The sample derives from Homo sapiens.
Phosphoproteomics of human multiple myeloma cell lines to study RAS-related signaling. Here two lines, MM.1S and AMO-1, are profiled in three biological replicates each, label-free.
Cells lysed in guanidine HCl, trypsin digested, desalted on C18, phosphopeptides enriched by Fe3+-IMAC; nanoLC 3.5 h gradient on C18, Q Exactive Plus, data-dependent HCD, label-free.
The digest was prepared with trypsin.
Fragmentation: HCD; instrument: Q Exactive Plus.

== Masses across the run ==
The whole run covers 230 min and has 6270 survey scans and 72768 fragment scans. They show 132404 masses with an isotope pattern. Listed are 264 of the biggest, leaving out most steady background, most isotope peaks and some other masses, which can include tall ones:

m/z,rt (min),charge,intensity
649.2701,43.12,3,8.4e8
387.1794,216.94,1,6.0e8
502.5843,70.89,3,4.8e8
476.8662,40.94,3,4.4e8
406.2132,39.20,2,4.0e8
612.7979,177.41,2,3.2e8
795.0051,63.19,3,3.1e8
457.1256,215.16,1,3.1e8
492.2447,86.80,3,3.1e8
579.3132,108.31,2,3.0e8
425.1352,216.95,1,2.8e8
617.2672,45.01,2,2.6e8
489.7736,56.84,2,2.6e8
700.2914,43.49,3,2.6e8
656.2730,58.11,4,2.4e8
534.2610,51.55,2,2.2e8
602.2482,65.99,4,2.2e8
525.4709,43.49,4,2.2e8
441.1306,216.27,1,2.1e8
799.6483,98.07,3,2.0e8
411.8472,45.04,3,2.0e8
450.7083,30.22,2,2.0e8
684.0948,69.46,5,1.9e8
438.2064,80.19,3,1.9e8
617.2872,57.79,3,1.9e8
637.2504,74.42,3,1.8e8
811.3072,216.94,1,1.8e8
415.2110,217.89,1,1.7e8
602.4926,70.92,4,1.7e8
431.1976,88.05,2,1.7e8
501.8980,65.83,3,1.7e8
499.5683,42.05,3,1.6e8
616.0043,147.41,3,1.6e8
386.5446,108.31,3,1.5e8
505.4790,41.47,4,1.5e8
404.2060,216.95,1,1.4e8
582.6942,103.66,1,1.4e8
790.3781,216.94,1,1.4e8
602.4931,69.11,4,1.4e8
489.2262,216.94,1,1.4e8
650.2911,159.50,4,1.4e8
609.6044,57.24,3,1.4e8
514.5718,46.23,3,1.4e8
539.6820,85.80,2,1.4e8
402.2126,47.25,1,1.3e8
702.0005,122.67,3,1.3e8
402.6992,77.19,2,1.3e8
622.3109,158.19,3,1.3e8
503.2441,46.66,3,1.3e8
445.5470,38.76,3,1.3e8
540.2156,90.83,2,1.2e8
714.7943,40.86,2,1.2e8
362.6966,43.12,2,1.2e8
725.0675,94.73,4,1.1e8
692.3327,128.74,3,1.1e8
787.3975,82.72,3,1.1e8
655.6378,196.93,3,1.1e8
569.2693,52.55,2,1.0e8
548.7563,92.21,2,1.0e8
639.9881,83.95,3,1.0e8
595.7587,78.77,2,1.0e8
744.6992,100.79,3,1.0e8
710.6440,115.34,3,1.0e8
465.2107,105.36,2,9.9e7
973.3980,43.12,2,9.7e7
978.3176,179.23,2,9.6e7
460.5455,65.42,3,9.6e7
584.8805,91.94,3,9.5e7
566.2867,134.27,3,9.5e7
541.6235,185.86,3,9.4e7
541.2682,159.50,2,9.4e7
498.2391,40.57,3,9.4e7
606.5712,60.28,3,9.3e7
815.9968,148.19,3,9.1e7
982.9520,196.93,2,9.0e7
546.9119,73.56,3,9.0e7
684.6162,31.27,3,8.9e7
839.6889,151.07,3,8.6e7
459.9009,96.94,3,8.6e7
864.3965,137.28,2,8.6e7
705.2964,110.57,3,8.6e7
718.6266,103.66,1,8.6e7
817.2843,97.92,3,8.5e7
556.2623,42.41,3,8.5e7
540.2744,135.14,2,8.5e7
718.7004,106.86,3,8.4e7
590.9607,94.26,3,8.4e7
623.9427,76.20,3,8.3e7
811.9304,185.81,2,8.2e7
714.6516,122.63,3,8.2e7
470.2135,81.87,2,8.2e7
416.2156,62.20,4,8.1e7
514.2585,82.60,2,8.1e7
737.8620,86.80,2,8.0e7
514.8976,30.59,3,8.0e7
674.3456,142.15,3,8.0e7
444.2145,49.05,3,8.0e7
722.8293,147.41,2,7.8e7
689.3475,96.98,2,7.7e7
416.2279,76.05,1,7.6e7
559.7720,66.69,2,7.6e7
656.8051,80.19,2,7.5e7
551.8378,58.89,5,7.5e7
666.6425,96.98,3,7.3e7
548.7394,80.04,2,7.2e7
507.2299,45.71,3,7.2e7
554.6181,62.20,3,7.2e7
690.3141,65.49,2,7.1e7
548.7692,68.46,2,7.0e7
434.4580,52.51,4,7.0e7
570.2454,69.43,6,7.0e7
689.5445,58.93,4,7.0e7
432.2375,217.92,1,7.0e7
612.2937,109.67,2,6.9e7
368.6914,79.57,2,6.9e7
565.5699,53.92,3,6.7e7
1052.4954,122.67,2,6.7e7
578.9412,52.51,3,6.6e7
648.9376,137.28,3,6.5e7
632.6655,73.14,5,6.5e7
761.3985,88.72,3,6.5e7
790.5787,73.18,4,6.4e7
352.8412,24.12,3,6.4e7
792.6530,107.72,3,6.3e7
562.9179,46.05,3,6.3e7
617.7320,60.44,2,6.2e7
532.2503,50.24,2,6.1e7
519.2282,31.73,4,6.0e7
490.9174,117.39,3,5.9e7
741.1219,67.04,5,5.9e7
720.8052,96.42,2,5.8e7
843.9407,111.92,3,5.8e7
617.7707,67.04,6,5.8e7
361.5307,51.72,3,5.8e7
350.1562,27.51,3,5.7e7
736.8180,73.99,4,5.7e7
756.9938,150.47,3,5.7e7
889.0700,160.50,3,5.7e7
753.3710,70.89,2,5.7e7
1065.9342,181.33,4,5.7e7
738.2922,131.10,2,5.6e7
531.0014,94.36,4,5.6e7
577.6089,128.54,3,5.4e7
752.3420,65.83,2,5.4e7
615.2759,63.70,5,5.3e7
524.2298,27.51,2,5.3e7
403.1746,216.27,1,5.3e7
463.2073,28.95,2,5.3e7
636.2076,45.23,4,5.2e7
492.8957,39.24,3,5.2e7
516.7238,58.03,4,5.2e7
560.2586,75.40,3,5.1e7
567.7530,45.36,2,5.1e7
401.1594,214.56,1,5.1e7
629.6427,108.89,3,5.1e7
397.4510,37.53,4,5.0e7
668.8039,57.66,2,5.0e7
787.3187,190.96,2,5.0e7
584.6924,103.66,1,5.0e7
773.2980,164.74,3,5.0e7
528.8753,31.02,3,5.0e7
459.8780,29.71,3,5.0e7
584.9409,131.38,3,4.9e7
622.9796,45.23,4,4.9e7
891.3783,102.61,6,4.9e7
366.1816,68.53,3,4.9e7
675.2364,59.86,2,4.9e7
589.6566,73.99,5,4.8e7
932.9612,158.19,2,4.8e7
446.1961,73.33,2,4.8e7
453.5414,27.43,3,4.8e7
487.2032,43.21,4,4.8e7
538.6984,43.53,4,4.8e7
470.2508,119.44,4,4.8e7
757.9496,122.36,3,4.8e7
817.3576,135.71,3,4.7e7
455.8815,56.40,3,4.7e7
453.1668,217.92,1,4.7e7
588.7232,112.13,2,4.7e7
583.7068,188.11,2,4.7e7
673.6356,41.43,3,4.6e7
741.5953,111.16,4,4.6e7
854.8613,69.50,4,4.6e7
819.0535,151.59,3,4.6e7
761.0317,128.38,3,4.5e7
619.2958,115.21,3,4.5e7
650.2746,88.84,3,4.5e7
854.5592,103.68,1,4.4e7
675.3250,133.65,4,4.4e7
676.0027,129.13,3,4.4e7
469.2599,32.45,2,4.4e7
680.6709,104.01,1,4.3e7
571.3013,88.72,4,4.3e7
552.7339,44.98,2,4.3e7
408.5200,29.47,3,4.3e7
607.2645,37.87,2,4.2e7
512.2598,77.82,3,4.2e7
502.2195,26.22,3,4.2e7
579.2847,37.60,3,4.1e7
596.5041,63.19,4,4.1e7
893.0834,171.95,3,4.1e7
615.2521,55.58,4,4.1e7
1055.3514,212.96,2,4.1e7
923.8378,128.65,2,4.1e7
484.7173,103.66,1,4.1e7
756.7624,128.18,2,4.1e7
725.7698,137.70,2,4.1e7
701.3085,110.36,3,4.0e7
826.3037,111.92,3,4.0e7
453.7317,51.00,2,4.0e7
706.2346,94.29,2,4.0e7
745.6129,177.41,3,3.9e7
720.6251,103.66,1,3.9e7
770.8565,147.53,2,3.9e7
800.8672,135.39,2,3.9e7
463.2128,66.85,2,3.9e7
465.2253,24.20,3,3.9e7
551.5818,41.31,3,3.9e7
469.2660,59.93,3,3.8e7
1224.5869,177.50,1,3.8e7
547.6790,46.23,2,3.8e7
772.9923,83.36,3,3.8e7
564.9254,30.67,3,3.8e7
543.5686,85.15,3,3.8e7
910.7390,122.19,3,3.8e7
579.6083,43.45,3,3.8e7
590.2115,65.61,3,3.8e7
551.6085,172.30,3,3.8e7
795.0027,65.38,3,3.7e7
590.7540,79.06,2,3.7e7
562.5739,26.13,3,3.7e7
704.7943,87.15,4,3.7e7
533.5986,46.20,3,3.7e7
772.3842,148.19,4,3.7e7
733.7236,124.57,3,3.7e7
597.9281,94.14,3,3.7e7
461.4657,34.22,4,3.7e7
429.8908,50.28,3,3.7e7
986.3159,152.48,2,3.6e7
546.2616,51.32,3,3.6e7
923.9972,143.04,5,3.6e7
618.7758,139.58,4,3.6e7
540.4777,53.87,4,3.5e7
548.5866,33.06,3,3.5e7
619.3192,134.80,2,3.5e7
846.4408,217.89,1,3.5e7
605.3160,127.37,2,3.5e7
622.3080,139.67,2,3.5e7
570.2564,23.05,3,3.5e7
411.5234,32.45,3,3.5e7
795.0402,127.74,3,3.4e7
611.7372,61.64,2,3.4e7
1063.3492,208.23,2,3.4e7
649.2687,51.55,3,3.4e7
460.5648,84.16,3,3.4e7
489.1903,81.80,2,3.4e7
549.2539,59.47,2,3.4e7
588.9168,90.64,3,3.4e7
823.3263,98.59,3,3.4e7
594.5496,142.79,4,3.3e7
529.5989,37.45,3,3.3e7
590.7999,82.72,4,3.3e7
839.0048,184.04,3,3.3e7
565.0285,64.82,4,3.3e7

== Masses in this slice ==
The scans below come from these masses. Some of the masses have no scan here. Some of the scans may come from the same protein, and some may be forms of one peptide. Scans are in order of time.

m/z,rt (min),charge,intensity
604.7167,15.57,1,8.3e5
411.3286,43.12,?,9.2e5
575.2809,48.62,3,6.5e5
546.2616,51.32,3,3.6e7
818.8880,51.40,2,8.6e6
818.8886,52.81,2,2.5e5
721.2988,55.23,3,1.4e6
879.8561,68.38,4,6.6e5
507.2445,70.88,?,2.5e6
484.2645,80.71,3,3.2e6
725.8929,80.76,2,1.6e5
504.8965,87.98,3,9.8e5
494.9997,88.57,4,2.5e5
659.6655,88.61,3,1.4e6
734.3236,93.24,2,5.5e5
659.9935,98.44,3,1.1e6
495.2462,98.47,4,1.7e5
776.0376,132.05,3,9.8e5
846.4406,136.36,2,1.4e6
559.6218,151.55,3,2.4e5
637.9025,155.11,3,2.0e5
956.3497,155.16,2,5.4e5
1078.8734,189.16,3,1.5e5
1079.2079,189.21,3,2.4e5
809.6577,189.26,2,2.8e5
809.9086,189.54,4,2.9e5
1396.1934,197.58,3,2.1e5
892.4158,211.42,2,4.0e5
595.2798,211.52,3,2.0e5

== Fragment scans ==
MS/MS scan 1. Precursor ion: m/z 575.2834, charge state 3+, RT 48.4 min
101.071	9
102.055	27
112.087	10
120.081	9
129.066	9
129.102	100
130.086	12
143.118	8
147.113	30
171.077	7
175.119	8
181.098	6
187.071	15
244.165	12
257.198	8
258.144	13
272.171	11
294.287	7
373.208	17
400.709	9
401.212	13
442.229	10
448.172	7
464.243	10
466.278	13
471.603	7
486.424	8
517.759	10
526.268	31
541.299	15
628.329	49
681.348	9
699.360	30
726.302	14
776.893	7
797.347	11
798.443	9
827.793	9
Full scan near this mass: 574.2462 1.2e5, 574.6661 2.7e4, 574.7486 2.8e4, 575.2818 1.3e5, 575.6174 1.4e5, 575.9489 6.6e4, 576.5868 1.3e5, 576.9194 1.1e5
Candidate sequences:
1) KKLGAGEGGEASVS(+79.97)PEK, probability 99%
From: Treacle protein (TCOF1, Q13428)
Peak annotations: 129.102 [b(2)++], 628.329 [y(6)-H3PO4], 147.113 [y(1)], 699.360 [y(7)-H3PO4], 102.055 [imm(E)], 373.208 [y(3)], 187.071 [int. GE], 541.299 [y(5)-H3PO4], 726.302 [y(6)], 258.144 [y(2)-H2O], 130.086 [y(1)-NH3], 797.347 [y(7)], 464.243 [b(10)++], 442.229 [y(4)-H3PO4], 101.071 [int. GA-CO], 129.066 [int. GA], 798.443 [b(9)], 257.198 [b(2)]

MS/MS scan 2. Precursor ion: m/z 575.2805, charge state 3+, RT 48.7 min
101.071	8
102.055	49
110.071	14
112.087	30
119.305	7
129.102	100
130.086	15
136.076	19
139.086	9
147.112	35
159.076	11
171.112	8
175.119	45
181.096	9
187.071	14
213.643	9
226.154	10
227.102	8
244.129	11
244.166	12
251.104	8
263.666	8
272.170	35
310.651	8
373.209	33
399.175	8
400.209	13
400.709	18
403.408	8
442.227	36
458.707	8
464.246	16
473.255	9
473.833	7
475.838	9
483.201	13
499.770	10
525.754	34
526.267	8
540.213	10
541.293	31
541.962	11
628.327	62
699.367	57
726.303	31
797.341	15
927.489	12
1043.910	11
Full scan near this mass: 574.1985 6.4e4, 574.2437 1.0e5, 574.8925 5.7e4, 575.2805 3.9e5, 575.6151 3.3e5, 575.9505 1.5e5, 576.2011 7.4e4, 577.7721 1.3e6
Same precursor as scan 1 and at about the same time. Shared peaks include that scan's b(2)++, b(10)++, y(1), y(3), y(6) and y(7).
Candidate sequences:
1) KKLGAGEGGEASVS(+79.97)PEK, probability 90%
From: Treacle protein (TCOF1, Q13428)
Peak annotations: 129.102 [b(2)++], 628.327 [y(6)-H3PO4], 699.367 [y(7)-H3PO4], 102.055 [imm(E)], 442.227 [y(4)-H3PO4], 147.112 [y(1)], 373.209 [y(3)], 541.293 [y(5)-H3PO4], 726.303 [y(6)], 464.246 [b(10)++], 130.086 [y(1)-NH3], 797.341 [y(7)], 187.071 [int. GE], 483.201 [y(9)-H2O++], 927.489 [b(10)], 159.076 [int. AS], 540.213 [y(4)], 499.770 [b(11)++], 399.175 [y(7)++], 171.112 [int. LG], 227.102 [int. PE]

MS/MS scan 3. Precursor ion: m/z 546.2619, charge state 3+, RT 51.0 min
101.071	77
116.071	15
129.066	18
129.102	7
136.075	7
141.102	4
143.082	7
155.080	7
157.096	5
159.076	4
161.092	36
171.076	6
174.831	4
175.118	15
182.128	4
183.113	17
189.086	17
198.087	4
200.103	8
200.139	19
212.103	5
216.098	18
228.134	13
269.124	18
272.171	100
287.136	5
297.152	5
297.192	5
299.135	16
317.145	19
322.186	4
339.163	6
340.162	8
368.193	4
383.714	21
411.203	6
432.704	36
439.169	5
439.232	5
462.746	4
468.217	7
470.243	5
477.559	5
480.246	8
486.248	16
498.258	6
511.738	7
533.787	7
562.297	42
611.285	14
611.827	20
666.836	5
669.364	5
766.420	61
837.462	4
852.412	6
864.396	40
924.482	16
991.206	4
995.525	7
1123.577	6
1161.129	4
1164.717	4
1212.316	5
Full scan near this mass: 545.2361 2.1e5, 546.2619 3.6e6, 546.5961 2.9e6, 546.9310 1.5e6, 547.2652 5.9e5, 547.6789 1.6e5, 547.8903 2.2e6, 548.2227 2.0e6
Candidate sequences:
1) TSQVGAASAPAKES(+79.97)PR, probability 99%
From: Treacle protein (TCOF1, Q13428)
Peak annotations: 272.171 [y(2)], 101.071 [imm(Q)], 766.420 [y(7)-H3PO4], 562.297 [y(12)-H3PO4++], 864.396 [y(7)], 161.092 [a(2)], 432.704 [y(7)++], 383.714 [y(7)-H3PO4++], 611.827 [y(13)-H3PO4++], 200.139 [int. AK], 317.145 [b(3)], 129.066 [int. GA], 216.098 [int. SQ], 189.086 [b(2)], 299.135 [b(3)-H2O], 924.482 [y(9)-H3PO4], 175.118 [y(1)], 611.285 [y(12)++], 228.134 [int. QV], 200.103 [int. GAA], 129.102 [int. VG-CO], 995.525 [y(10)-H3PO4], 511.738 [y(9)++], 468.217 [y(8)++], 143.082 [int. AA], 533.787 [y(11)-H3PO4++], 1123.577 [y(12)-H3PO4], 171.076 [b(2)-H2O], 852.412 [b(10)-H2O], 297.192 [int. PAK], 157.096 [int. VG], 439.169 [y(3)], 287.136 [int. GAAS], 669.364 [y(6)-H3PO4], 198.087 [int. SQ-H2O], 159.076 [int. AS], 837.462 [y(8)-H3PO4], 462.746 [y(9)-H3PO4++]

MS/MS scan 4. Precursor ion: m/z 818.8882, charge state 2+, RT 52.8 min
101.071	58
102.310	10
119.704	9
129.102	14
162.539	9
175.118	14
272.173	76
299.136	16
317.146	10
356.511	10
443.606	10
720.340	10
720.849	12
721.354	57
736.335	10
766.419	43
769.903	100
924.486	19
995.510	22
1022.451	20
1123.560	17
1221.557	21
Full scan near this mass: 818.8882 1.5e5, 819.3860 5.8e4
Same neutral mass as scan 3, at another charge, but 2 min later. Shared peaks include scan 3's b(3), y(1) and y(2).
Candidate sequences:
1) TSQVGAASAPAKES(+79.97)PR, probability 90%
From: Treacle protein (TCOF1, Q13428)
Peak annotations: 769.903 [prec-H3PO4++], 272.173 [y(2)], 101.071 [imm(Q)], 766.419 [y(7)-H3PO4], 995.510 [y(10)-H3PO4], 1221.557 [y(12)], 1022.451 [y(9)], 924.486 [y(9)-H3PO4], 299.136 [b(3)-H2O], 175.118 [y(1)], 317.146 [b(3)]

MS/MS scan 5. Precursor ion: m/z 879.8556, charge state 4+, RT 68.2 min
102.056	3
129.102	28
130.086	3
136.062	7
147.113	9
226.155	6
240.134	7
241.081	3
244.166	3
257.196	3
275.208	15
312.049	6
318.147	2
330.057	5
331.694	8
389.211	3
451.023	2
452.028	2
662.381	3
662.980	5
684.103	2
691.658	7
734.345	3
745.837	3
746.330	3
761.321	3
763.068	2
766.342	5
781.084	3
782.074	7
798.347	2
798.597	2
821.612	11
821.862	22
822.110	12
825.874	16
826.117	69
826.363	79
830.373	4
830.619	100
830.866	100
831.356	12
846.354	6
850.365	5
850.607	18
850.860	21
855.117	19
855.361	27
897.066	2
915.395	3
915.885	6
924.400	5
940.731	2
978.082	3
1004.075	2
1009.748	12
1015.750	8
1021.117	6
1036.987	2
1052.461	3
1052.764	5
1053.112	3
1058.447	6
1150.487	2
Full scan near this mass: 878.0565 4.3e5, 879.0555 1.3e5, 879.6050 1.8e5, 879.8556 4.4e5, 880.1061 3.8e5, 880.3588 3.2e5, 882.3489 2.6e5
Candidate sequences: unknown

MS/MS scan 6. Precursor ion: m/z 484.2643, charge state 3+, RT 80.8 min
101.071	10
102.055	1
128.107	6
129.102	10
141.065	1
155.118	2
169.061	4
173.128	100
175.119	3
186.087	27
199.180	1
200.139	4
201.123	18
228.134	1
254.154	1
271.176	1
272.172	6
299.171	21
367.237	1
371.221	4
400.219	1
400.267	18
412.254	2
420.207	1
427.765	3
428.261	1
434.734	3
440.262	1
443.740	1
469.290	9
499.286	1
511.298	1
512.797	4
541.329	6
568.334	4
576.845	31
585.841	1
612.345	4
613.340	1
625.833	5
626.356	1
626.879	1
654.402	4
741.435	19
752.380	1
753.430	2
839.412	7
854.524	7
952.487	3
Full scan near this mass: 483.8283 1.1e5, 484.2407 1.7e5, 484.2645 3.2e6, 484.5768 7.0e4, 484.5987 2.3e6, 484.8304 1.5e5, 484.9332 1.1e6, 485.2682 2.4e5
Candidate sequences:
1) TVANLLSGKS(+79.97)PRK, probability 99%
From: Treacle protein (TCOF1, Q13428)
Peak annotations: 173.128 [a(2)], 576.845 [y(11)-H3PO4++], 186.087 [int. AN], 299.171 [int. ANL], 741.435 [y(7)-H3PO4], 400.267 [y(3)], 201.123 [b(2)], 129.102 [y(1)-H2O], 469.290 [y(4)-H3PO4], 839.412 [y(7)], 854.524 [y(8)-H3PO4], 541.329 [y(10)-H3PO4++], 625.833 [y(11)++], 654.402 [y(6)-H3PO4], 200.139 [int. NL-CO], 371.221 [y(7)-H3PO4++], 952.487 [y(8)], 427.765 [y(8)-H3PO4++], 412.254 [int. ANLL], 228.134 [int. NL], 752.380 [y(6)], 499.286 [b(5)], 420.207 [y(7)++]

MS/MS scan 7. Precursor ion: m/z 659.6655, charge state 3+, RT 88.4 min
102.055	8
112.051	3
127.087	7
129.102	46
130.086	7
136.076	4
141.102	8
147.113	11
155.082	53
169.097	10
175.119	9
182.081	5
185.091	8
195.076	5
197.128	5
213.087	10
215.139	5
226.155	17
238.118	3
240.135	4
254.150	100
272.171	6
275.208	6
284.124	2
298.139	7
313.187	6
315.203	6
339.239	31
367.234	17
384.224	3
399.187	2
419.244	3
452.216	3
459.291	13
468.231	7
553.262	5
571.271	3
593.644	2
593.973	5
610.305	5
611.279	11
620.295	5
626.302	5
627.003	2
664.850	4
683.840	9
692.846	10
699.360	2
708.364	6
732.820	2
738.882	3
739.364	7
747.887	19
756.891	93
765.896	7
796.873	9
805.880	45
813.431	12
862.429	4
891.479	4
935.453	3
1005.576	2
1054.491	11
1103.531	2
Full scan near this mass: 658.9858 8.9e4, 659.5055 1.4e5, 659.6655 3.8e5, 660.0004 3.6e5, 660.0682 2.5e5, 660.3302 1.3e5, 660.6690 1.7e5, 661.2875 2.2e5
Candidate sequences:
1) PGVIPSESNGLSRGS(+79.97)PSKK, probability 75%
2) PGVIPSESNGLS(+79.97)RGSPSKK, probability 15%
3) PGVIPSES(+79.97)NGLSRGSPSKK, probability 10%
Localization is not certain.
From: Ubiquitin carboxyl-terminal hydrolase 1 (USP1, O94782)
Peak annotations (top candidate): 254.150 [b(3)], 756.891 [y(15)-H3PO4++], 155.082 [b(2)], 129.102 [y(1)-H2O], 805.880 [y(15)++], 339.239 [a(4)], 367.234 [b(4)], 226.155 [a(3)], 459.291 [y(4)], 813.431 [y(16)-H3PO4++], 147.113 [y(1)], 796.873 [y(15)-H2O++], 102.055 [imm(E)], 185.091 [int. PS], 130.086 [y(1)-NH3], 127.087 [a(2)], 708.364 [y(14)-H3PO4++], 275.208 [y(2)], 313.187 [int. PSK], 664.850 [y(13)-H3PO4++], 891.479 [y(18)-H3PO4++], 862.429 [y(16)++], 627.003 [prec-H3PO4+++]

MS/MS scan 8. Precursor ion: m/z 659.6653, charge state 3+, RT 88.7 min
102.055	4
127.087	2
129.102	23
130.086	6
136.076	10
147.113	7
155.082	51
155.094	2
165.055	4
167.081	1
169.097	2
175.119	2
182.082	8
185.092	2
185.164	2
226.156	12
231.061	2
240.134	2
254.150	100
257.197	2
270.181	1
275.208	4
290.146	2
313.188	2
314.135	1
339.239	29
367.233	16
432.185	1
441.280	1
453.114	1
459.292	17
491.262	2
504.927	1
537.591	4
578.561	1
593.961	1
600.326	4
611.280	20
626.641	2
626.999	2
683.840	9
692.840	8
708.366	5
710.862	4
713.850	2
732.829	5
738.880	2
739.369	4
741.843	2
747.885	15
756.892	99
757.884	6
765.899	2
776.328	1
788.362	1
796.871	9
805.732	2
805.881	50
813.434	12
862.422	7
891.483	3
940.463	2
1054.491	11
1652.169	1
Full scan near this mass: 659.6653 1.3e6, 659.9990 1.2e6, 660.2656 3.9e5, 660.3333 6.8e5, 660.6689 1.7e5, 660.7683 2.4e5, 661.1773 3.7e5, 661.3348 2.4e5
Candidate sequences:
1) PGVIPSESNGLSRGS(+79.97)PSKK, probability 85%
2) PGVIPSESNGLS(+79.97)RGSPSKK, probability 5%
3) PGVIPSES(+79.97)NGLSRGSPSKK, probability 5%
Localization is not certain.
From: Ubiquitin carboxyl-terminal hydrolase 1 (USP1, O94782)
Peak annotations (top candidate): 254.150 [b(3)], 756.892 [y(15)-H3PO4++], 155.082 [b(2)], 805.881 [y(15)++], 339.239 [a(4)], 129.102 [y(1)-H2O], 459.292 [y(4)], 367.233 [b(4)], 226.156 [a(3)], 813.434 [y(16)-H3PO4++], 796.871 [y(15)-H2O++], 147.113 [y(1)], 862.422 [y(16)++], 130.086 [y(1)-NH3], 708.366 [y(14)-H3PO4++], 102.055 [imm(E)], 275.208 [y(2)], 600.326 [y(12)-H3PO4++], 710.862 [b(15)-H3PO4++], 891.483 [y(18)-H3PO4++], 626.999 [prec-H3PO4+++], 940.463 [y(18)++], 185.092 [int. PS], 257.197 [y(2)-H2O], 127.087 [a(2)], 313.188 [int. PSK], 314.135 [int. PSE], 167.081 [int. PS-H2O], 441.280 [y(4)-H2O], 270.181 [int. GVI]

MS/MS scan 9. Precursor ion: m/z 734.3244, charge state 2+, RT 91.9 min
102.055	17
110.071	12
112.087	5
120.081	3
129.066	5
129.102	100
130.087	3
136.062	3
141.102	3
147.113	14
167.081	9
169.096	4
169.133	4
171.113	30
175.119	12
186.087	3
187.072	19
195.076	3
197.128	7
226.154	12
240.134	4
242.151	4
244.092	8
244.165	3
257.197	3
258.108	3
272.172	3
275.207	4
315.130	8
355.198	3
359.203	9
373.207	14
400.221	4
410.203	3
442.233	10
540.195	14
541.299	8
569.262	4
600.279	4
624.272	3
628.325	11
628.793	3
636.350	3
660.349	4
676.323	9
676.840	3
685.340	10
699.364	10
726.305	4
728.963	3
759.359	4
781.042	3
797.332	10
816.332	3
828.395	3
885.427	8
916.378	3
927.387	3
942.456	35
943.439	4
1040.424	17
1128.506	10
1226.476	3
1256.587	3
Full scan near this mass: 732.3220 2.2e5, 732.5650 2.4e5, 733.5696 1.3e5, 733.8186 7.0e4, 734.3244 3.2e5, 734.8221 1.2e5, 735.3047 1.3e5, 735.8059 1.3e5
Relative to scan 2, the neutral mass is about 256.19 Da lighter. Shared peaks include that scan's y(1), y(3), y(6) and y(7).
Candidate sequences:
1) LGAGEGGEASVS(+79.97)PEK, probability 99%
From: Treacle protein (TCOF1, Q13428)
Peak annotations: 129.102 [y(1)-H2O], 942.456 [y(10)-H3PO4], 171.113 [b(2)], 187.072 [int. GE], 102.055 [imm(E)], 1040.424 [y(10)], 373.207 [y(3)], 147.113 [y(1)], 628.325 [y(6)-H3PO4], 699.364 [y(7)-H3PO4], 1128.506 [y(12)-H3PO4], 797.332 [y(7)], 442.233 [y(4)-H3PO4], 685.340 [prec-H3PO4++], 315.130 [int. GAGE], 885.427 [y(9)-H3PO4], 244.092 [int. GEG], 541.299 [y(5)-H3PO4], 129.066 [int. GA], 242.151 [b(3)], 726.305 [y(6)], 600.279 [y(13)-H3PO4++], 355.198 [y(3)-H2O], 410.203 [b(5)-H2O], 258.108 [int. AGE], 628.793 [y(14)-H3PO4++], 130.087 [y(1)-NH3], 1256.587 [y(14)-H3PO4], 186.087 [int. GAG], 828.395 [y(8)-H3PO4], 1226.476 [y(12)]

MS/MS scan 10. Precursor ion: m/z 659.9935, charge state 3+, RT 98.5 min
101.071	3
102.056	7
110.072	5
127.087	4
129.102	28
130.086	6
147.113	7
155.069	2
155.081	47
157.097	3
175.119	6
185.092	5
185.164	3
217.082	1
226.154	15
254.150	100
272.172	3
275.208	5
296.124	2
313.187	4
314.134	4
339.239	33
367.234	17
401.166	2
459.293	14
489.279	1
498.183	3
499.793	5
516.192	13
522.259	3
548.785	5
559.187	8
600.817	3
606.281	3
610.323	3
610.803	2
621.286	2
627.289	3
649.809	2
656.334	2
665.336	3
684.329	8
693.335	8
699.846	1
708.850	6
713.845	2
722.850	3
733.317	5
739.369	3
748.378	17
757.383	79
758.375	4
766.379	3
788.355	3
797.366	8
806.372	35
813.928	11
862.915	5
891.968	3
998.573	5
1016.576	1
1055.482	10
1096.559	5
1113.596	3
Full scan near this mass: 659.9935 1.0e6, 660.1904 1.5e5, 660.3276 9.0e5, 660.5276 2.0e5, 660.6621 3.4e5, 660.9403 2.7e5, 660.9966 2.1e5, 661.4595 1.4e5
Compared with scan 8, the neutral mass is about 0.98 Da heavier. Recurring here: that scan's b(2), b(3), b(4), y(1), y(2) and y(4). Shifted by that mass, divided by the ion's charge: scan 8's y(15)++ to 806.372, y(16)++ to 862.915.
Candidate sequences:
1) PGVIPSESN(+0.98)GLS(+79.97)RGSPSKK, probability 85%
From: Ubiquitin carboxyl-terminal hydrolase 1 (USP1, O94782)
Peak annotations: 254.150 [b(3)], 757.383 [y(15)-H3PO4++], 155.081 [b(2)], 806.372 [y(15)++], 339.239 [a(4)], 129.102 [y(1)-H2O], 367.234 [b(4)], 226.154 [a(3)], 459.293 [y(4)], 516.192 [int. PSESN(+0.98)], 813.928 [y(16)-H3PO4++], 797.366 [y(15)-H2O++], 147.113 [y(1)], 102.056 [imm(E)], 130.086 [y(1)-NH3], 275.208 [y(2)], 185.092 [int. PS], 1096.559 [y(10)], 998.573 [y(10)-H3PO4], 548.785 [y(10)++], 499.793 [y(10)-H3PO4++], 862.915 [y(16)++], 314.134 [int. PSE], 127.087 [a(2)], 313.187 [int. PSK], 600.817 [y(12)-H3PO4++], 665.336 [y(13)-H3PO4++], 891.968 [y(18)-H3PO4++], 157.097 [int. GV], 1113.596 [y(11)-H3PO4], 401.166 [int. PSES], 649.809 [y(12)++], 296.124 [int. PSE-H2O], 217.082 [int. SE]

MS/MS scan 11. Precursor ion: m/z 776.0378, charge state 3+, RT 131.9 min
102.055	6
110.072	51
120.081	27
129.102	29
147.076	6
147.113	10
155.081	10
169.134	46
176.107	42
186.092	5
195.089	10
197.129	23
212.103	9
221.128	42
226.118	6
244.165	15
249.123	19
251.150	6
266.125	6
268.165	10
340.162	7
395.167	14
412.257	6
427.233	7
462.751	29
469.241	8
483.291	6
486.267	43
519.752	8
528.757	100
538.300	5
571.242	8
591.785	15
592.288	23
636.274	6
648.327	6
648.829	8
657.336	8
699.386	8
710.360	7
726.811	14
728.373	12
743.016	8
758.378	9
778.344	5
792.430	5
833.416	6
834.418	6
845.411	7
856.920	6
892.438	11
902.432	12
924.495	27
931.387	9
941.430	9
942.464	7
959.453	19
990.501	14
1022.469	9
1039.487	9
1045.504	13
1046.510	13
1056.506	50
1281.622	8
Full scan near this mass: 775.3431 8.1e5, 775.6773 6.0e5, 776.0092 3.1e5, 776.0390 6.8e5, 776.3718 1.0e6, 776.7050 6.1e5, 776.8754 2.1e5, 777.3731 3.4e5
Candidate sequences:
1) FTPVASKFS(+79.97)PGAPGGSGSQPNQK, probability 90%
2) FTPVAS(+79.97)KFSPGAPGGSGSQPNQK, probability 5%
Localization is not certain.
From: Zyxin (ZYX, Q15942)
Peak annotations (top candidate): 528.757 [y(11)++], 1056.506 [y(11)], 169.134 [int. PV-CO], 486.267 [y(4)], 221.128 [a(2)], 129.102 [y(1)-H2O], 120.081 [imm(F)], 197.129 [int. PV], 959.453 [y(10)], 249.123 [b(2)], 990.501 [y(21)-H3PO4++], 902.432 [y(9)], 892.438 [y(19)-H3PO4++], 268.165 [int. PVA], 147.113 [y(1)], 155.081 [int. PG], 212.103 [int. PN], 1039.487 [y(21)++], 758.378 [y(7)], 941.430 [y(19)++], 1281.622 [y(14)], 519.752 [y(11)-H2O++], 469.241 [y(4)-NH3], 427.233 [b(4)-H2O], 845.411 [y(8)], 340.162 [int. QPN], 226.118 [int. QP], 856.920 [y(18)-H3PO4++], 483.291 [int. PVASK]

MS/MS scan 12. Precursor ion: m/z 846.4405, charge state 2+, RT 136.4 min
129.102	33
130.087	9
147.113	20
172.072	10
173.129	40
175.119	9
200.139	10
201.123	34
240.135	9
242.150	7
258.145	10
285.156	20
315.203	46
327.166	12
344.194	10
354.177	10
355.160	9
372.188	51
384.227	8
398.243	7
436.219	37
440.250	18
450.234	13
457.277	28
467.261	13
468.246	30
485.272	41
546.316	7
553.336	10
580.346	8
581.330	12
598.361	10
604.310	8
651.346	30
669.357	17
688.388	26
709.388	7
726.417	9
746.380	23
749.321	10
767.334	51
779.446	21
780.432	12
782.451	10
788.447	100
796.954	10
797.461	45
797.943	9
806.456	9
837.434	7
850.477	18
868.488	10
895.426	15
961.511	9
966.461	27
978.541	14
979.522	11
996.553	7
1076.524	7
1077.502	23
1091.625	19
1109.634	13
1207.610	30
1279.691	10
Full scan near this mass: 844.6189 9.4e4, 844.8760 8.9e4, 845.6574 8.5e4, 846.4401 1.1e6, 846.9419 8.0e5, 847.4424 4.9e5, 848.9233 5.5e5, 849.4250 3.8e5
Candidate sequences:
1) SLGNILQAKPTSS(+79.97)PAK, probability 90%
2) SLGNILQAKPTS(+79.97)SPAK, probability 5%
Localization is not certain.
From: Treacle protein (TCOF1, Q13428)
Peak annotations (top candidate): 372.188 [b(4)], 767.334 [y(7)], 315.203 [y(3)], 485.272 [b(5)], 173.129 [a(2)], 201.123 [b(2)], 129.102 [y(1)-H2O], 468.246 [b(5)-NH3], 1207.610 [y(11)], 457.277 [a(5)], 966.461 [y(9)], 1077.502 [y(10)-NH3], 746.380 [y(14)++], 779.446 [b(8)-H2O], 285.156 [int. LGN], 147.113 [y(1)], 669.357 [y(7)-H3PO4], 895.426 [y(8)], 1109.634 [y(11)-H3PO4], 467.261 [b(5)-H2O], 780.432 [b(8)-NH3], 581.330 [b(6)-NH3], 354.177 [b(4)-H2O], 200.139 [y(2)-H2O], 344.194 [a(4)], 172.072 [int. GN], 749.321 [y(7)-H2O], 258.145 [b(3)], 1279.691 [b(13)-H3PO4], 598.361 [b(6)], 868.488 [y(9)-H3PO4], 355.160 [b(4)-NH3], 130.087 [y(1)-NH3], 240.135 [b(3)-H2O], 726.417 [b(7)], 604.310 [y(11)++], 384.227 [y(4)-H3PO4], 580.346 [b(6)-H2O], 837.434 [prec-H2O++], 398.243 [int. LGNI], 996.553 [y(10)-H3PO4], 1076.524 [y(10)-H2O], 709.388 [b(7)-NH3], 242.150 [int. LQ]

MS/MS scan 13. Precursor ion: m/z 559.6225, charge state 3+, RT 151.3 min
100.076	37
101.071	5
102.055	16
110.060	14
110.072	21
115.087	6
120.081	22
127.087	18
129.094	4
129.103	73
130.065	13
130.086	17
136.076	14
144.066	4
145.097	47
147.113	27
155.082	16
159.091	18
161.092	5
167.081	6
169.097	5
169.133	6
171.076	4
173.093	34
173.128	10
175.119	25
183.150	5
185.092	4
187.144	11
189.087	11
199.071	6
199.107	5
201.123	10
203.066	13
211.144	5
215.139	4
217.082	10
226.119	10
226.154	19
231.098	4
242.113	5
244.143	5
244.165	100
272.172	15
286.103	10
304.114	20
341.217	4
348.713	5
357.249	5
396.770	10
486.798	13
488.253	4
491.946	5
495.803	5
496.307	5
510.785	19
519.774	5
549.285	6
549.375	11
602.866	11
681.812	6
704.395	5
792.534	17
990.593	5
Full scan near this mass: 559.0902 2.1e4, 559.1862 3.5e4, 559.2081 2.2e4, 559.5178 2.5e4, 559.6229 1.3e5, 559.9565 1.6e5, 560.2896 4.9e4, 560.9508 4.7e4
Candidate sequences:
1) ATSDTLES(+79.97)PPKIIPK, probability 98%
From: Ubiquitin carboxyl-terminal hydrolase 1 (USP1, O94782)
Peak annotations: 244.165 [y(2)], 129.103 [y(1)-H2O], 145.097 [a(2)], 173.093 [b(2)], 147.113 [y(1)], 304.114 [int. TSD], 226.154 [y(2)-H2O], 792.534 [y(7)], 130.086 [y(1)-NH3], 102.055 [imm(E)], 155.082 [b(2)-H2O], 602.866 [y(11)-H3PO4++], 549.375 [int. PPKII], 286.103 [int. TSD-H2O], 396.770 [y(7)++], 242.113 [b(3)-H2O], 357.249 [y(3)], 990.593 [y(9)-H3PO4], 496.307 [y(9)-H3PO4++ M+1], 495.803 [y(9)-H3PO4++]

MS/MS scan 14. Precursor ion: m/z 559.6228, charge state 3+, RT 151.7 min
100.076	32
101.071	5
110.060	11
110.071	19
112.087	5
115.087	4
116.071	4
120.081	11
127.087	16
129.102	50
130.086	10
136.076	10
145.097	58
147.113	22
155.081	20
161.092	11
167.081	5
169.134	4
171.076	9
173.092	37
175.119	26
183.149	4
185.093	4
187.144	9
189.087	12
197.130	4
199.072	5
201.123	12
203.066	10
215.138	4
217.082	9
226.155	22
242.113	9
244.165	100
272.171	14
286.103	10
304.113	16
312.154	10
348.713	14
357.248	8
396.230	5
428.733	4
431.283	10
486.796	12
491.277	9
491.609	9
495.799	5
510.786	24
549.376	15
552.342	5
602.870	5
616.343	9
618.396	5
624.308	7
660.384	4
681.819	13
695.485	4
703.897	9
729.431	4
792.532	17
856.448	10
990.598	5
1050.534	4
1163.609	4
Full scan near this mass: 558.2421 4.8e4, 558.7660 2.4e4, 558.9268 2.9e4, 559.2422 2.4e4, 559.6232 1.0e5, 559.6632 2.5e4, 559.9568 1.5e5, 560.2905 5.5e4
Same precursor as scan 13 and at about the same time. The peaks in common include scan 13's b(2), y(1), y(2), y(3) and y(7).
Candidate sequences:
1) ATSDTLES(+79.97)PPKIIPK, probability 99%
From: Ubiquitin carboxyl-terminal hydrolase 1 (USP1, O94782)
Peak annotations: 244.165 [y(2)], 145.097 [a(2)], 129.102 [y(1)-H2O], 173.092 [b(2)], 226.155 [y(2)-H2O], 147.113 [y(1)], 155.081 [b(2)-H2O], 792.532 [y(7)], 304.113 [int. TSD], 549.376 [int. PPKII], 431.283 [y(8)-H3PO4++], 286.103 [int. TSD-H2O], 130.086 [y(1)-NH3], 703.897 [y(13)-H3PO4++], 242.113 [b(3)-H2O], 357.248 [y(3)], 990.598 [y(9)-H3PO4], 495.799 [y(9)-H3PO4++], 602.870 [y(11)-H3PO4++], 552.342 [y(10)-H3PO4++], 695.485 [y(6)], 660.384 [y(12)-H3PO4++]

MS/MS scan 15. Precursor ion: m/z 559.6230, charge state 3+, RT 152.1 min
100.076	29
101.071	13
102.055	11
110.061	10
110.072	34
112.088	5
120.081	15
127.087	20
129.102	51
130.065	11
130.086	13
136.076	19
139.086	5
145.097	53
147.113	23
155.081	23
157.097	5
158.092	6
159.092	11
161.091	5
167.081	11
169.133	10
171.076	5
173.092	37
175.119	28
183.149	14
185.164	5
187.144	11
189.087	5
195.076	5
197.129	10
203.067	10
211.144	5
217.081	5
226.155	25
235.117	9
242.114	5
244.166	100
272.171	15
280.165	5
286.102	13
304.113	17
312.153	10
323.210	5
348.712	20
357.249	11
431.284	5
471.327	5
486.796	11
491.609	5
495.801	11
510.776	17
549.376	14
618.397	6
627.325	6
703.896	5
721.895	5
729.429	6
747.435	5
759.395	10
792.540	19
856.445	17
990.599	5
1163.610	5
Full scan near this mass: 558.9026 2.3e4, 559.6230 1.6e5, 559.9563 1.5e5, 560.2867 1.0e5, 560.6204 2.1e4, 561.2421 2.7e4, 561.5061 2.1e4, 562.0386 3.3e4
The same precursor as scan 14 and at about the same time. The peaks in common include scan 14's b(2), y(1), y(2), y(3) and y(7).
Candidate sequences:
1) ATSDTLES(+79.97)PPKIIPK, probability 99%
From: Ubiquitin carboxyl-terminal hydrolase 1 (USP1, O94782)
Peak annotations: 244.166 [y(2)], 145.097 [a(2)], 129.102 [y(1)-H2O], 173.092 [b(2)], 226.155 [y(2)-H2O], 147.113 [y(1)], 155.081 [b(2)-H2O], 792.540 [y(7)], 304.113 [int. TSD], 549.376 [int. PPKII], 130.086 [y(1)-NH3], 286.102 [int. TSD-H2O], 495.801 [y(9)-H3PO4++], 357.249 [y(3)], 102.055 [imm(E)], 242.114 [b(3)-H2O], 703.896 [y(13)-H3PO4++], 431.284 [y(8)-H3PO4++], 990.599 [y(9)-H3PO4], 323.210 [int. PPK]

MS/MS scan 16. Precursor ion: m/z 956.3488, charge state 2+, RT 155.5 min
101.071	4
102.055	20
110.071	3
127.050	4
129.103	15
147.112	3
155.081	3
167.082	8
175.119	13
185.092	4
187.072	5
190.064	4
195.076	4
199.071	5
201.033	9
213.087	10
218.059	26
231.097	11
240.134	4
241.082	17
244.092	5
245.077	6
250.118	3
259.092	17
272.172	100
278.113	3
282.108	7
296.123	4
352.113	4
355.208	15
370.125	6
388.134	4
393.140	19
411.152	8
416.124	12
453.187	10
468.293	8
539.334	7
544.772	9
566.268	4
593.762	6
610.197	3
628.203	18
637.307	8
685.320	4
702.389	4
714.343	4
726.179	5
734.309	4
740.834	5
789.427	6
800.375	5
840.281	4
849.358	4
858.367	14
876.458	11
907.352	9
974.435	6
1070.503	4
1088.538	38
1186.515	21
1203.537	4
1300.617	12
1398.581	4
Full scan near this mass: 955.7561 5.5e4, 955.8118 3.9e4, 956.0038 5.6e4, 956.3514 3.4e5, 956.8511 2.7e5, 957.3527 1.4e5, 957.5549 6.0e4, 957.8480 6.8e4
Candidate sequences:
1) GC(+57.02)ES(+79.97)PDPDSSYALT(+79.97)PR, probability 99%
From: Isoform 5 of Myocyte-specific enhancer factor 2C (MEF2C, Q06413-5)
Peak annotations: 272.172 [y(2)], 1088.538 [y(10)-H3PO4], 218.059 [b(2)], 1186.515 [y(10)], 102.055 [imm(E)], 628.203 [b(6)-H3PO4], 355.208 [y(3)-H3PO4], 175.119 [y(1)], 1300.617 [y(12)-H3PO4], 416.124 [b(4)-H3PO4], 876.458 [y(8)-H3PO4], 453.187 [y(3)], 213.087 [int. PD], 907.352 [prec-H3PO4++], 544.772 [y(10)-H3PO4++], 637.307 [y(5)], 468.293 [y(4)-H3PO4], 539.334 [y(5)-H3PO4], 593.762 [y(10)++], 974.435 [y(8)], 789.427 [y(7)-H3PO4], 726.179 [b(6)], 800.375 [y(6)], 190.064 [a(2)], 185.092 [int. PD-CO], 702.389 [y(6)-H3PO4], 566.268 [y(4)], 734.309 [y(13)-H3PO4++], 840.281 [b(8)-H3PO4]

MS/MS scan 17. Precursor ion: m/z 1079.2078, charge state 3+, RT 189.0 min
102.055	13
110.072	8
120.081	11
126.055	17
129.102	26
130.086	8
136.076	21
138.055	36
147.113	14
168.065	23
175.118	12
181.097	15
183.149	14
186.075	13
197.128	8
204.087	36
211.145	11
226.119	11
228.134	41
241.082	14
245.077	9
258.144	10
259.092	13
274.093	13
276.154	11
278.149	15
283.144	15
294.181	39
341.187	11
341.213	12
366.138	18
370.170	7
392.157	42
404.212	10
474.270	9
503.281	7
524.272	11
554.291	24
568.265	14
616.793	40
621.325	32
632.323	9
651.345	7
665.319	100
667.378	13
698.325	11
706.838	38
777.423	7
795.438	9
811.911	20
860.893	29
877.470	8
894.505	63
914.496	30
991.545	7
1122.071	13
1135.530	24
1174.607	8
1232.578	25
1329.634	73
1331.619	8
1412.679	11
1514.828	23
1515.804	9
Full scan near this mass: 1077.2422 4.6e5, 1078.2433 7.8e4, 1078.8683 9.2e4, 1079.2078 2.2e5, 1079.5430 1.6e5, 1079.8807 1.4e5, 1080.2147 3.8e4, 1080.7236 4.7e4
Candidate sequences:
1) INLPDKNVPPPSIEPLT(+79.97)PPPQYDEVQEK selected as M+1, probability 99%
From: Transmembrane protein 51 (TMEM51, Q9NW97)
Peak annotations: 665.319 [y(11)++], 1329.634 [y(11)], 894.505 [b(8)], 392.157 [int. PLT(+79.97)], 228.134 [b(2)], 616.793 [y(10)++], 294.181 [int. VPP], 706.838 [y(12)-H3PO4++], 621.325 [int. PPPSIE], 860.893 [y(14)++], 129.102 [y(1)-H2O], 1232.578 [y(10)], 554.291 [int. PDKNV], 1135.530 [y(9)], 1514.828 [b(14)], 136.076 [imm(Y)], 811.911 [y(14)-H3PO4++], 147.113 [y(1)], 183.149 [int. LP-CO], 568.265 [y(9)++], 102.055 [imm(E)], 1122.071 [y(20)-H3PO4++], 341.213 [b(3)], 276.154 [y(2)], 226.119 [int. PQ], 524.272 [int. PPSIE], 211.145 [int. LP], 1412.679 [y(12)-H3PO4], 404.212 [y(3)], 258.144 [y(2)-H2O], 795.438 [b(7)], 245.077 [int. DE], 632.323 [y(5)], 197.128 [int. VP], 877.470 [b(8)-NH3], 130.086 [y(1)-NH3], 777.423 [b(7)-H2O], 991.545 [b(9)], 651.345 [int. PDKNVP], 503.281 [y(4)]

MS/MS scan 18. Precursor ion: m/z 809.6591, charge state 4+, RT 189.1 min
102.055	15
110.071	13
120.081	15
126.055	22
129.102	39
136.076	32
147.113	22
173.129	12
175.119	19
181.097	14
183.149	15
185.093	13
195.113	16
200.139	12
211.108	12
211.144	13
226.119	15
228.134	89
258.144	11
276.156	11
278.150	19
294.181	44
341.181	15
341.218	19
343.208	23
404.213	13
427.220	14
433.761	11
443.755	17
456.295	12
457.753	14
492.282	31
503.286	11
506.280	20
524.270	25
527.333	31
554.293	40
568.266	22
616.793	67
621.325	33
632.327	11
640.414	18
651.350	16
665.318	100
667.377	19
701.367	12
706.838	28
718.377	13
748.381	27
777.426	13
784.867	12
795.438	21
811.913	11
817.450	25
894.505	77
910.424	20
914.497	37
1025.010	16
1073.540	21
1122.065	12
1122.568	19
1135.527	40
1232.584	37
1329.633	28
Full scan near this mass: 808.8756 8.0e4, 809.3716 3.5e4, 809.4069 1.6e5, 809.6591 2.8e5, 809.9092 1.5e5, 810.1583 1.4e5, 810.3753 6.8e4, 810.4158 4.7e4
Candidate sequences:
1) INLPDKNVPPPSIEPLT(+79.97)PPPQYDEVQEK selected as M+1, probability 95%
From: Transmembrane protein 51 (TMEM51, Q9NW97)
Peak annotations: 665.318 [y(11)++], 228.134 [b(2)], 894.505 [b(8)], 616.793 [y(10)++], 294.181 [int. VPP], 554.293 [int. PDKNV], 1135.527 [y(9)], 129.102 [y(1)-H2O], 1232.584 [y(10)], 621.325 [int. PPPSIE], 136.076 [imm(Y)], 492.282 [int. PPPSI], 1329.633 [y(11)], 706.838 [y(12)-H3PO4++], 524.270 [int. PPSIE], 147.113 [y(1)], 568.266 [y(9)++], 795.438 [b(7)], 1073.540 [y(19)-H3PO4++], 910.424 [y(7)], 1122.568 [y(20)-H3PO4++ M+1], 341.218 [b(3)], 1025.010 [y(18)-H3PO4++], 651.350 [int. PDKNVP], 195.113 [int. PP], 341.181 [int. PDK], 226.119 [int. PQ], 102.055 [imm(E)], 183.149 [int. LP-CO], 427.220 [int. PSIE], 777.426 [b(7)-H2O], 404.213 [y(3)], 211.144 [int. LP], 185.093 [int. PS], 200.139 [a(2)], 1122.065 [y(20)-H3PO4++], 211.108 [b(2)-NH3], 811.913 [y(14)-H3PO4++], 503.286 [y(4)], 632.327 [y(5)], 276.156 [y(2)], 258.144 [y(2)-H2O]

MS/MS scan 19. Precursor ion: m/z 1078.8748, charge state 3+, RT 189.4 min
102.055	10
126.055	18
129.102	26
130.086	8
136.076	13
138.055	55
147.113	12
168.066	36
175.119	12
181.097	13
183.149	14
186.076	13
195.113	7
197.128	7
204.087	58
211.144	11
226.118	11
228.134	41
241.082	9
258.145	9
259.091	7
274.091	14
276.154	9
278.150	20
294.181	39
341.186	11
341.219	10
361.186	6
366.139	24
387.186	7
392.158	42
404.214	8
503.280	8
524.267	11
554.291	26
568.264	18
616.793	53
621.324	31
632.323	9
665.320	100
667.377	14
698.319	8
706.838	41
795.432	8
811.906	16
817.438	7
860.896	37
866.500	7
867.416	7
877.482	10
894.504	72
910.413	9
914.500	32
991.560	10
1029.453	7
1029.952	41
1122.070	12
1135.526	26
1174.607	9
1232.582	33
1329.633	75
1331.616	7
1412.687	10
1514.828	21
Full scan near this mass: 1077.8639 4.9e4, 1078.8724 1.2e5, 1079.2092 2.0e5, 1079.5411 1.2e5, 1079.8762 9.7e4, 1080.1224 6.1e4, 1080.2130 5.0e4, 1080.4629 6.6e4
Candidate sequences:
1) INLPDKNVPPPSIEPLT(+79.97)PPPQYDEVQEK, probability 99%
From: Transmembrane protein 51 (TMEM51, Q9NW97)
Peak annotations: 665.320 [y(11)++], 1329.633 [y(11)], 894.504 [b(8)], 616.793 [y(10)++], 392.158 [int. PLT(+79.97)], 228.134 [b(2)], 706.838 [y(12)-H3PO4++], 294.181 [int. VPP], 860.896 [y(14)++], 1232.582 [y(10)], 621.324 [int. PPPSIE], 554.291 [int. PDKNV], 1135.526 [y(9)], 129.102 [y(1)-H2O], 1514.828 [b(14)], 568.264 [y(9)++], 811.906 [y(14)-H3PO4++], 183.149 [int. LP-CO], 136.076 [imm(Y)], 147.113 [y(1)], 1122.070 [y(20)-H3PO4++], 524.267 [int. PPSIE], 226.118 [int. PQ], 211.144 [int. LP], 991.560 [b(9)], 341.219 [b(3)], 877.482 [b(8)-NH3], 102.055 [imm(E)], 276.154 [y(2)], 910.413 [y(7)], 632.323 [y(5)], 258.145 [y(2)-H2O], 404.214 [y(3)], 795.432 [b(7)], 698.319 [int. PPPQYD], 130.086 [y(1)-NH3], 503.280 [y(4)], 387.186 [y(3)-NH3], 197.128 [int. VP], 195.113 [int. PP]

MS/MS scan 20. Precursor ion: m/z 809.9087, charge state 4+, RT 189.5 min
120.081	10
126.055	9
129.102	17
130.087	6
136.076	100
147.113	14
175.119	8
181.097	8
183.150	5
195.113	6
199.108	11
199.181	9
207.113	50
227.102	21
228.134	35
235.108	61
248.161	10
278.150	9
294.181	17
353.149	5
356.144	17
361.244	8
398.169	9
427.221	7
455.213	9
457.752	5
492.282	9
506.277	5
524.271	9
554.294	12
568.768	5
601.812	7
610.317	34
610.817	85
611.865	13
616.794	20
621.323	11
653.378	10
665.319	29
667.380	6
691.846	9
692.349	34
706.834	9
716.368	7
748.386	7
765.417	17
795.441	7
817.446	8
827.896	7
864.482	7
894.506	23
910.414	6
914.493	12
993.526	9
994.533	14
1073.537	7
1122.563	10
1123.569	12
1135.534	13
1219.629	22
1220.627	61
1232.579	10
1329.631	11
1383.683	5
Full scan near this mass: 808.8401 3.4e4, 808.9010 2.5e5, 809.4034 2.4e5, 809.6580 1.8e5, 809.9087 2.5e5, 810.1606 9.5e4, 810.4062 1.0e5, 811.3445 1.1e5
Candidate sequences:
1) INLPDKNVPPPSIEPLT(+79.97)PPPQYDEVQEK selected as M+2, probability 75%
2) INLPDKNVPPPS(+79.97)IEPLTPPPQYDEVQEK selected as M+2, probability 10%
Localization is not certain.
From: Transmembrane protein 51 (TMEM51, Q9NW97)
Peak annotations (top candidate): 136.076 [imm(Y)], 228.134 [b(2)], 665.319 [y(11)++], 894.506 [b(8)], 616.794 [y(10)++], 294.181 [int. VPP], 129.102 [y(1)-H2O], 147.113 [y(1)], 1135.534 [y(9)], 554.294 [int. PDKNV], 1329.631 [y(11)], 621.323 [int. PPPSIE], 1232.579 [y(10)], 492.282 [int. PPPSI], 524.271 [int. PPSIE], 706.834 [y(12)-H3PO4++], 427.221 [int. PSIE], 1073.537 [y(19)-H3PO4++], 795.441 [b(7)], 130.087 [y(1)-NH3], 910.414 [y(7)]

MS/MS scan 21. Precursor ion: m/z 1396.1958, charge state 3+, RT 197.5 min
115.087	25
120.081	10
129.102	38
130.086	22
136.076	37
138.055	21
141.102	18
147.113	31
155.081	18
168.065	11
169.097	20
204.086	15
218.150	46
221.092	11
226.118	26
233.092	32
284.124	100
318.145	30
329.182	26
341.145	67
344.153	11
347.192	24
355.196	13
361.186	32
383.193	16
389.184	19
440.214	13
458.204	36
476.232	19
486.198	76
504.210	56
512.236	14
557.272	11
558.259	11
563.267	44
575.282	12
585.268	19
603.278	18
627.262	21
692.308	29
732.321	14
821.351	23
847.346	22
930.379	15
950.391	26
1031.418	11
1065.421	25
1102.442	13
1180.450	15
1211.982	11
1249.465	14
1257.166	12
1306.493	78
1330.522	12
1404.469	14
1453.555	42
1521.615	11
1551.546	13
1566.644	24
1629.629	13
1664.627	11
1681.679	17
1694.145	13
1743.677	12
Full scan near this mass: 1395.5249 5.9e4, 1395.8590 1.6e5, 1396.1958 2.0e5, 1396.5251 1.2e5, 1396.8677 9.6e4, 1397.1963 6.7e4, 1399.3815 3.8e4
Candidate sequences: no reliable match

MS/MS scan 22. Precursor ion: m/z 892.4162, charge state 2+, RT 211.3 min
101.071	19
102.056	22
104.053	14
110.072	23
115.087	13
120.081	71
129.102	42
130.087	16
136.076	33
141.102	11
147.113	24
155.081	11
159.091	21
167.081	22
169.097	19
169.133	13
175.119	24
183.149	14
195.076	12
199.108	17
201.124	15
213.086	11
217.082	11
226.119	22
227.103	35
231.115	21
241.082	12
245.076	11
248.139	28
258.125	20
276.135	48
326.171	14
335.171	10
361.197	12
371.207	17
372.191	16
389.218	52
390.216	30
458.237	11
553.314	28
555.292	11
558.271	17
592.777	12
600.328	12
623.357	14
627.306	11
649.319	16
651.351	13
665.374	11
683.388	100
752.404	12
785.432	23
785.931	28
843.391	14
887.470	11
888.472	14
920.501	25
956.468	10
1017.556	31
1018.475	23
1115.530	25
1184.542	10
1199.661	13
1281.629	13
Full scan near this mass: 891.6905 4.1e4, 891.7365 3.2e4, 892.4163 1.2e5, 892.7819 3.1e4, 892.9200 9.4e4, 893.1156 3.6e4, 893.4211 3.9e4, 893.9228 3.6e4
Candidate sequences:
1) QFLIS(+79.97)PPAS(+79.97)PPVGWK, probability 99%
From: Calcipressin-1 (RCAN1, P53805) (or a close relative)
Peak annotations: 683.388 [y(6)], 120.081 [imm(F)], 389.218 [b(3)], 276.135 [b(2)], 129.102 [y(1)-H2O], 1017.556 [y(10)-H3PO4], 390.216 [y(3)], 248.139 [a(2)], 1115.530 [y(10)], 920.501 [y(9)-H3PO4], 147.113 [y(1)], 1018.475 [y(9)], 159.091 [imm(W)], 258.125 [b(2)-H2O], 101.071 [a(1)], 169.097 [int. PA], 371.207 [b(3)-H2O], 558.271 [y(10)++], 372.191 [b(3)-NH3], 649.319 [y(12)-H3PO4++], 130.087 [y(1)-NH3], 752.404 [y(7)-H3PO4], 592.777 [y(11)-H3PO4++], 141.102 [int. PA-CO], 1184.542 [y(11)-H3PO4]

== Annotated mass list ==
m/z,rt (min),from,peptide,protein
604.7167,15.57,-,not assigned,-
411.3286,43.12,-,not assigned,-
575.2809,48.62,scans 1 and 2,KKLGAGEGGEASVS(+79.97)PEK,TCOF1
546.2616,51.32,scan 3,TSQVGAASAPAKES(+79.97)PR,TCOF1
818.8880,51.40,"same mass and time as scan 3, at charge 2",TSQVGAASAPAKES(+79.97)PR,TCOF1
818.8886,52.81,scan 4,TSQVGAASAPAKES(+79.97)PR,TCOF1
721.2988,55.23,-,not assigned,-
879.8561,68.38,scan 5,not assigned,-
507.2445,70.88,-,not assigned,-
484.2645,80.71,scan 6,TVANLLSGKS(+79.97)PRK,TCOF1
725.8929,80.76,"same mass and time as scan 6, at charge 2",TVANLLSGKS(+79.97)PRK,TCOF1
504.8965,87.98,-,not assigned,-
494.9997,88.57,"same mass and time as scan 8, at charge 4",PGVIPSESNGLSRGS(+79.97)PSKK (site uncertain),USP1
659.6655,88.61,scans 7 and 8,PGVIPSESNGLSRGS(+79.97)PSKK (site uncertain),USP1
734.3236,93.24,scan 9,LGAGEGGEASVS(+79.97)PEK,TCOF1
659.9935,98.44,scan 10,PGVIPSESN(+0.98)GLS(+79.97)RGSPSKK,USP1
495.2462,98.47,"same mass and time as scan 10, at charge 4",PGVIPSESN(+0.98)GLS(+79.97)RGSPSKK,USP1
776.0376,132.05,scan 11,FTPVASKFS(+79.97)PGAPGGSGSQPNQK (site uncertain),ZYX
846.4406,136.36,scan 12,SLGNILQAKPTSS(+79.97)PAK (site uncertain),TCOF1
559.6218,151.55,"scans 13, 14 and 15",ATSDTLES(+79.97)PPKIIPK,USP1
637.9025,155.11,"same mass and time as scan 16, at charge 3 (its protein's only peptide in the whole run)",GC(+57.02)ES(+79.97)PDPDSSYALT(+79.97)PR,MEF2C (rests on one peptide)
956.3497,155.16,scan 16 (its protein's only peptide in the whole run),GC(+57.02)ES(+79.97)PDPDSSYALT(+79.97)PR,MEF2C (rests on one peptide)
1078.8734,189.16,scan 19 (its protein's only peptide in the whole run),INLPDKNVPPPSIEPLT(+79.97)PPPQYDEVQEK,TMEM51 (rests on one peptide)
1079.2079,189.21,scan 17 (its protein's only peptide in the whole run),INLPDKNVPPPSIEPLT(+79.97)PPPQYDEVQEK selected as M+1,TMEM51 (rests on one peptide)
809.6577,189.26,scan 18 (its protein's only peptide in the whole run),INLPDKNVPPPSIEPLT(+79.97)PPPQYDEVQEK selected as M+1,TMEM51 (rests on one peptide)
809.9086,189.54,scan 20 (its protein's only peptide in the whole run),INLPDKNVPPPSIEPLT(+79.97)PPPQYDEVQEK selected as M+2 (site uncertain),TMEM51 (rests on one peptide)
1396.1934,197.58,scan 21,not assigned,-
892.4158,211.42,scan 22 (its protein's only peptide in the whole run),QFLIS(+79.97)PPAS(+79.97)PPVGWK,RCAN1 (or a close relative) (rests on one peptide)
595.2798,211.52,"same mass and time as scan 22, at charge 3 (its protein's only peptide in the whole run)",QFLIS(+79.97)PPAS(+79.97)PPVGWK,RCAN1 (or a close relative) (rests on one peptide)

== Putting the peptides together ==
- Scans 1, 2, 3, 4, 6, 9 and 12: 5 peptides of Treacle protein (TCOF1, Q13428). These scans cover residues 147-159, 368-383, 571-586 and 1365-1381 of its 1488 residues.
- Scans 7, 8, 10, 13, 14 and 15: 2 peptides of Ubiquitin carboxyl-terminal hydrolase 1 (USP1, O94782). These scans cover residues 2-20 and 306-320 of its 785 residues.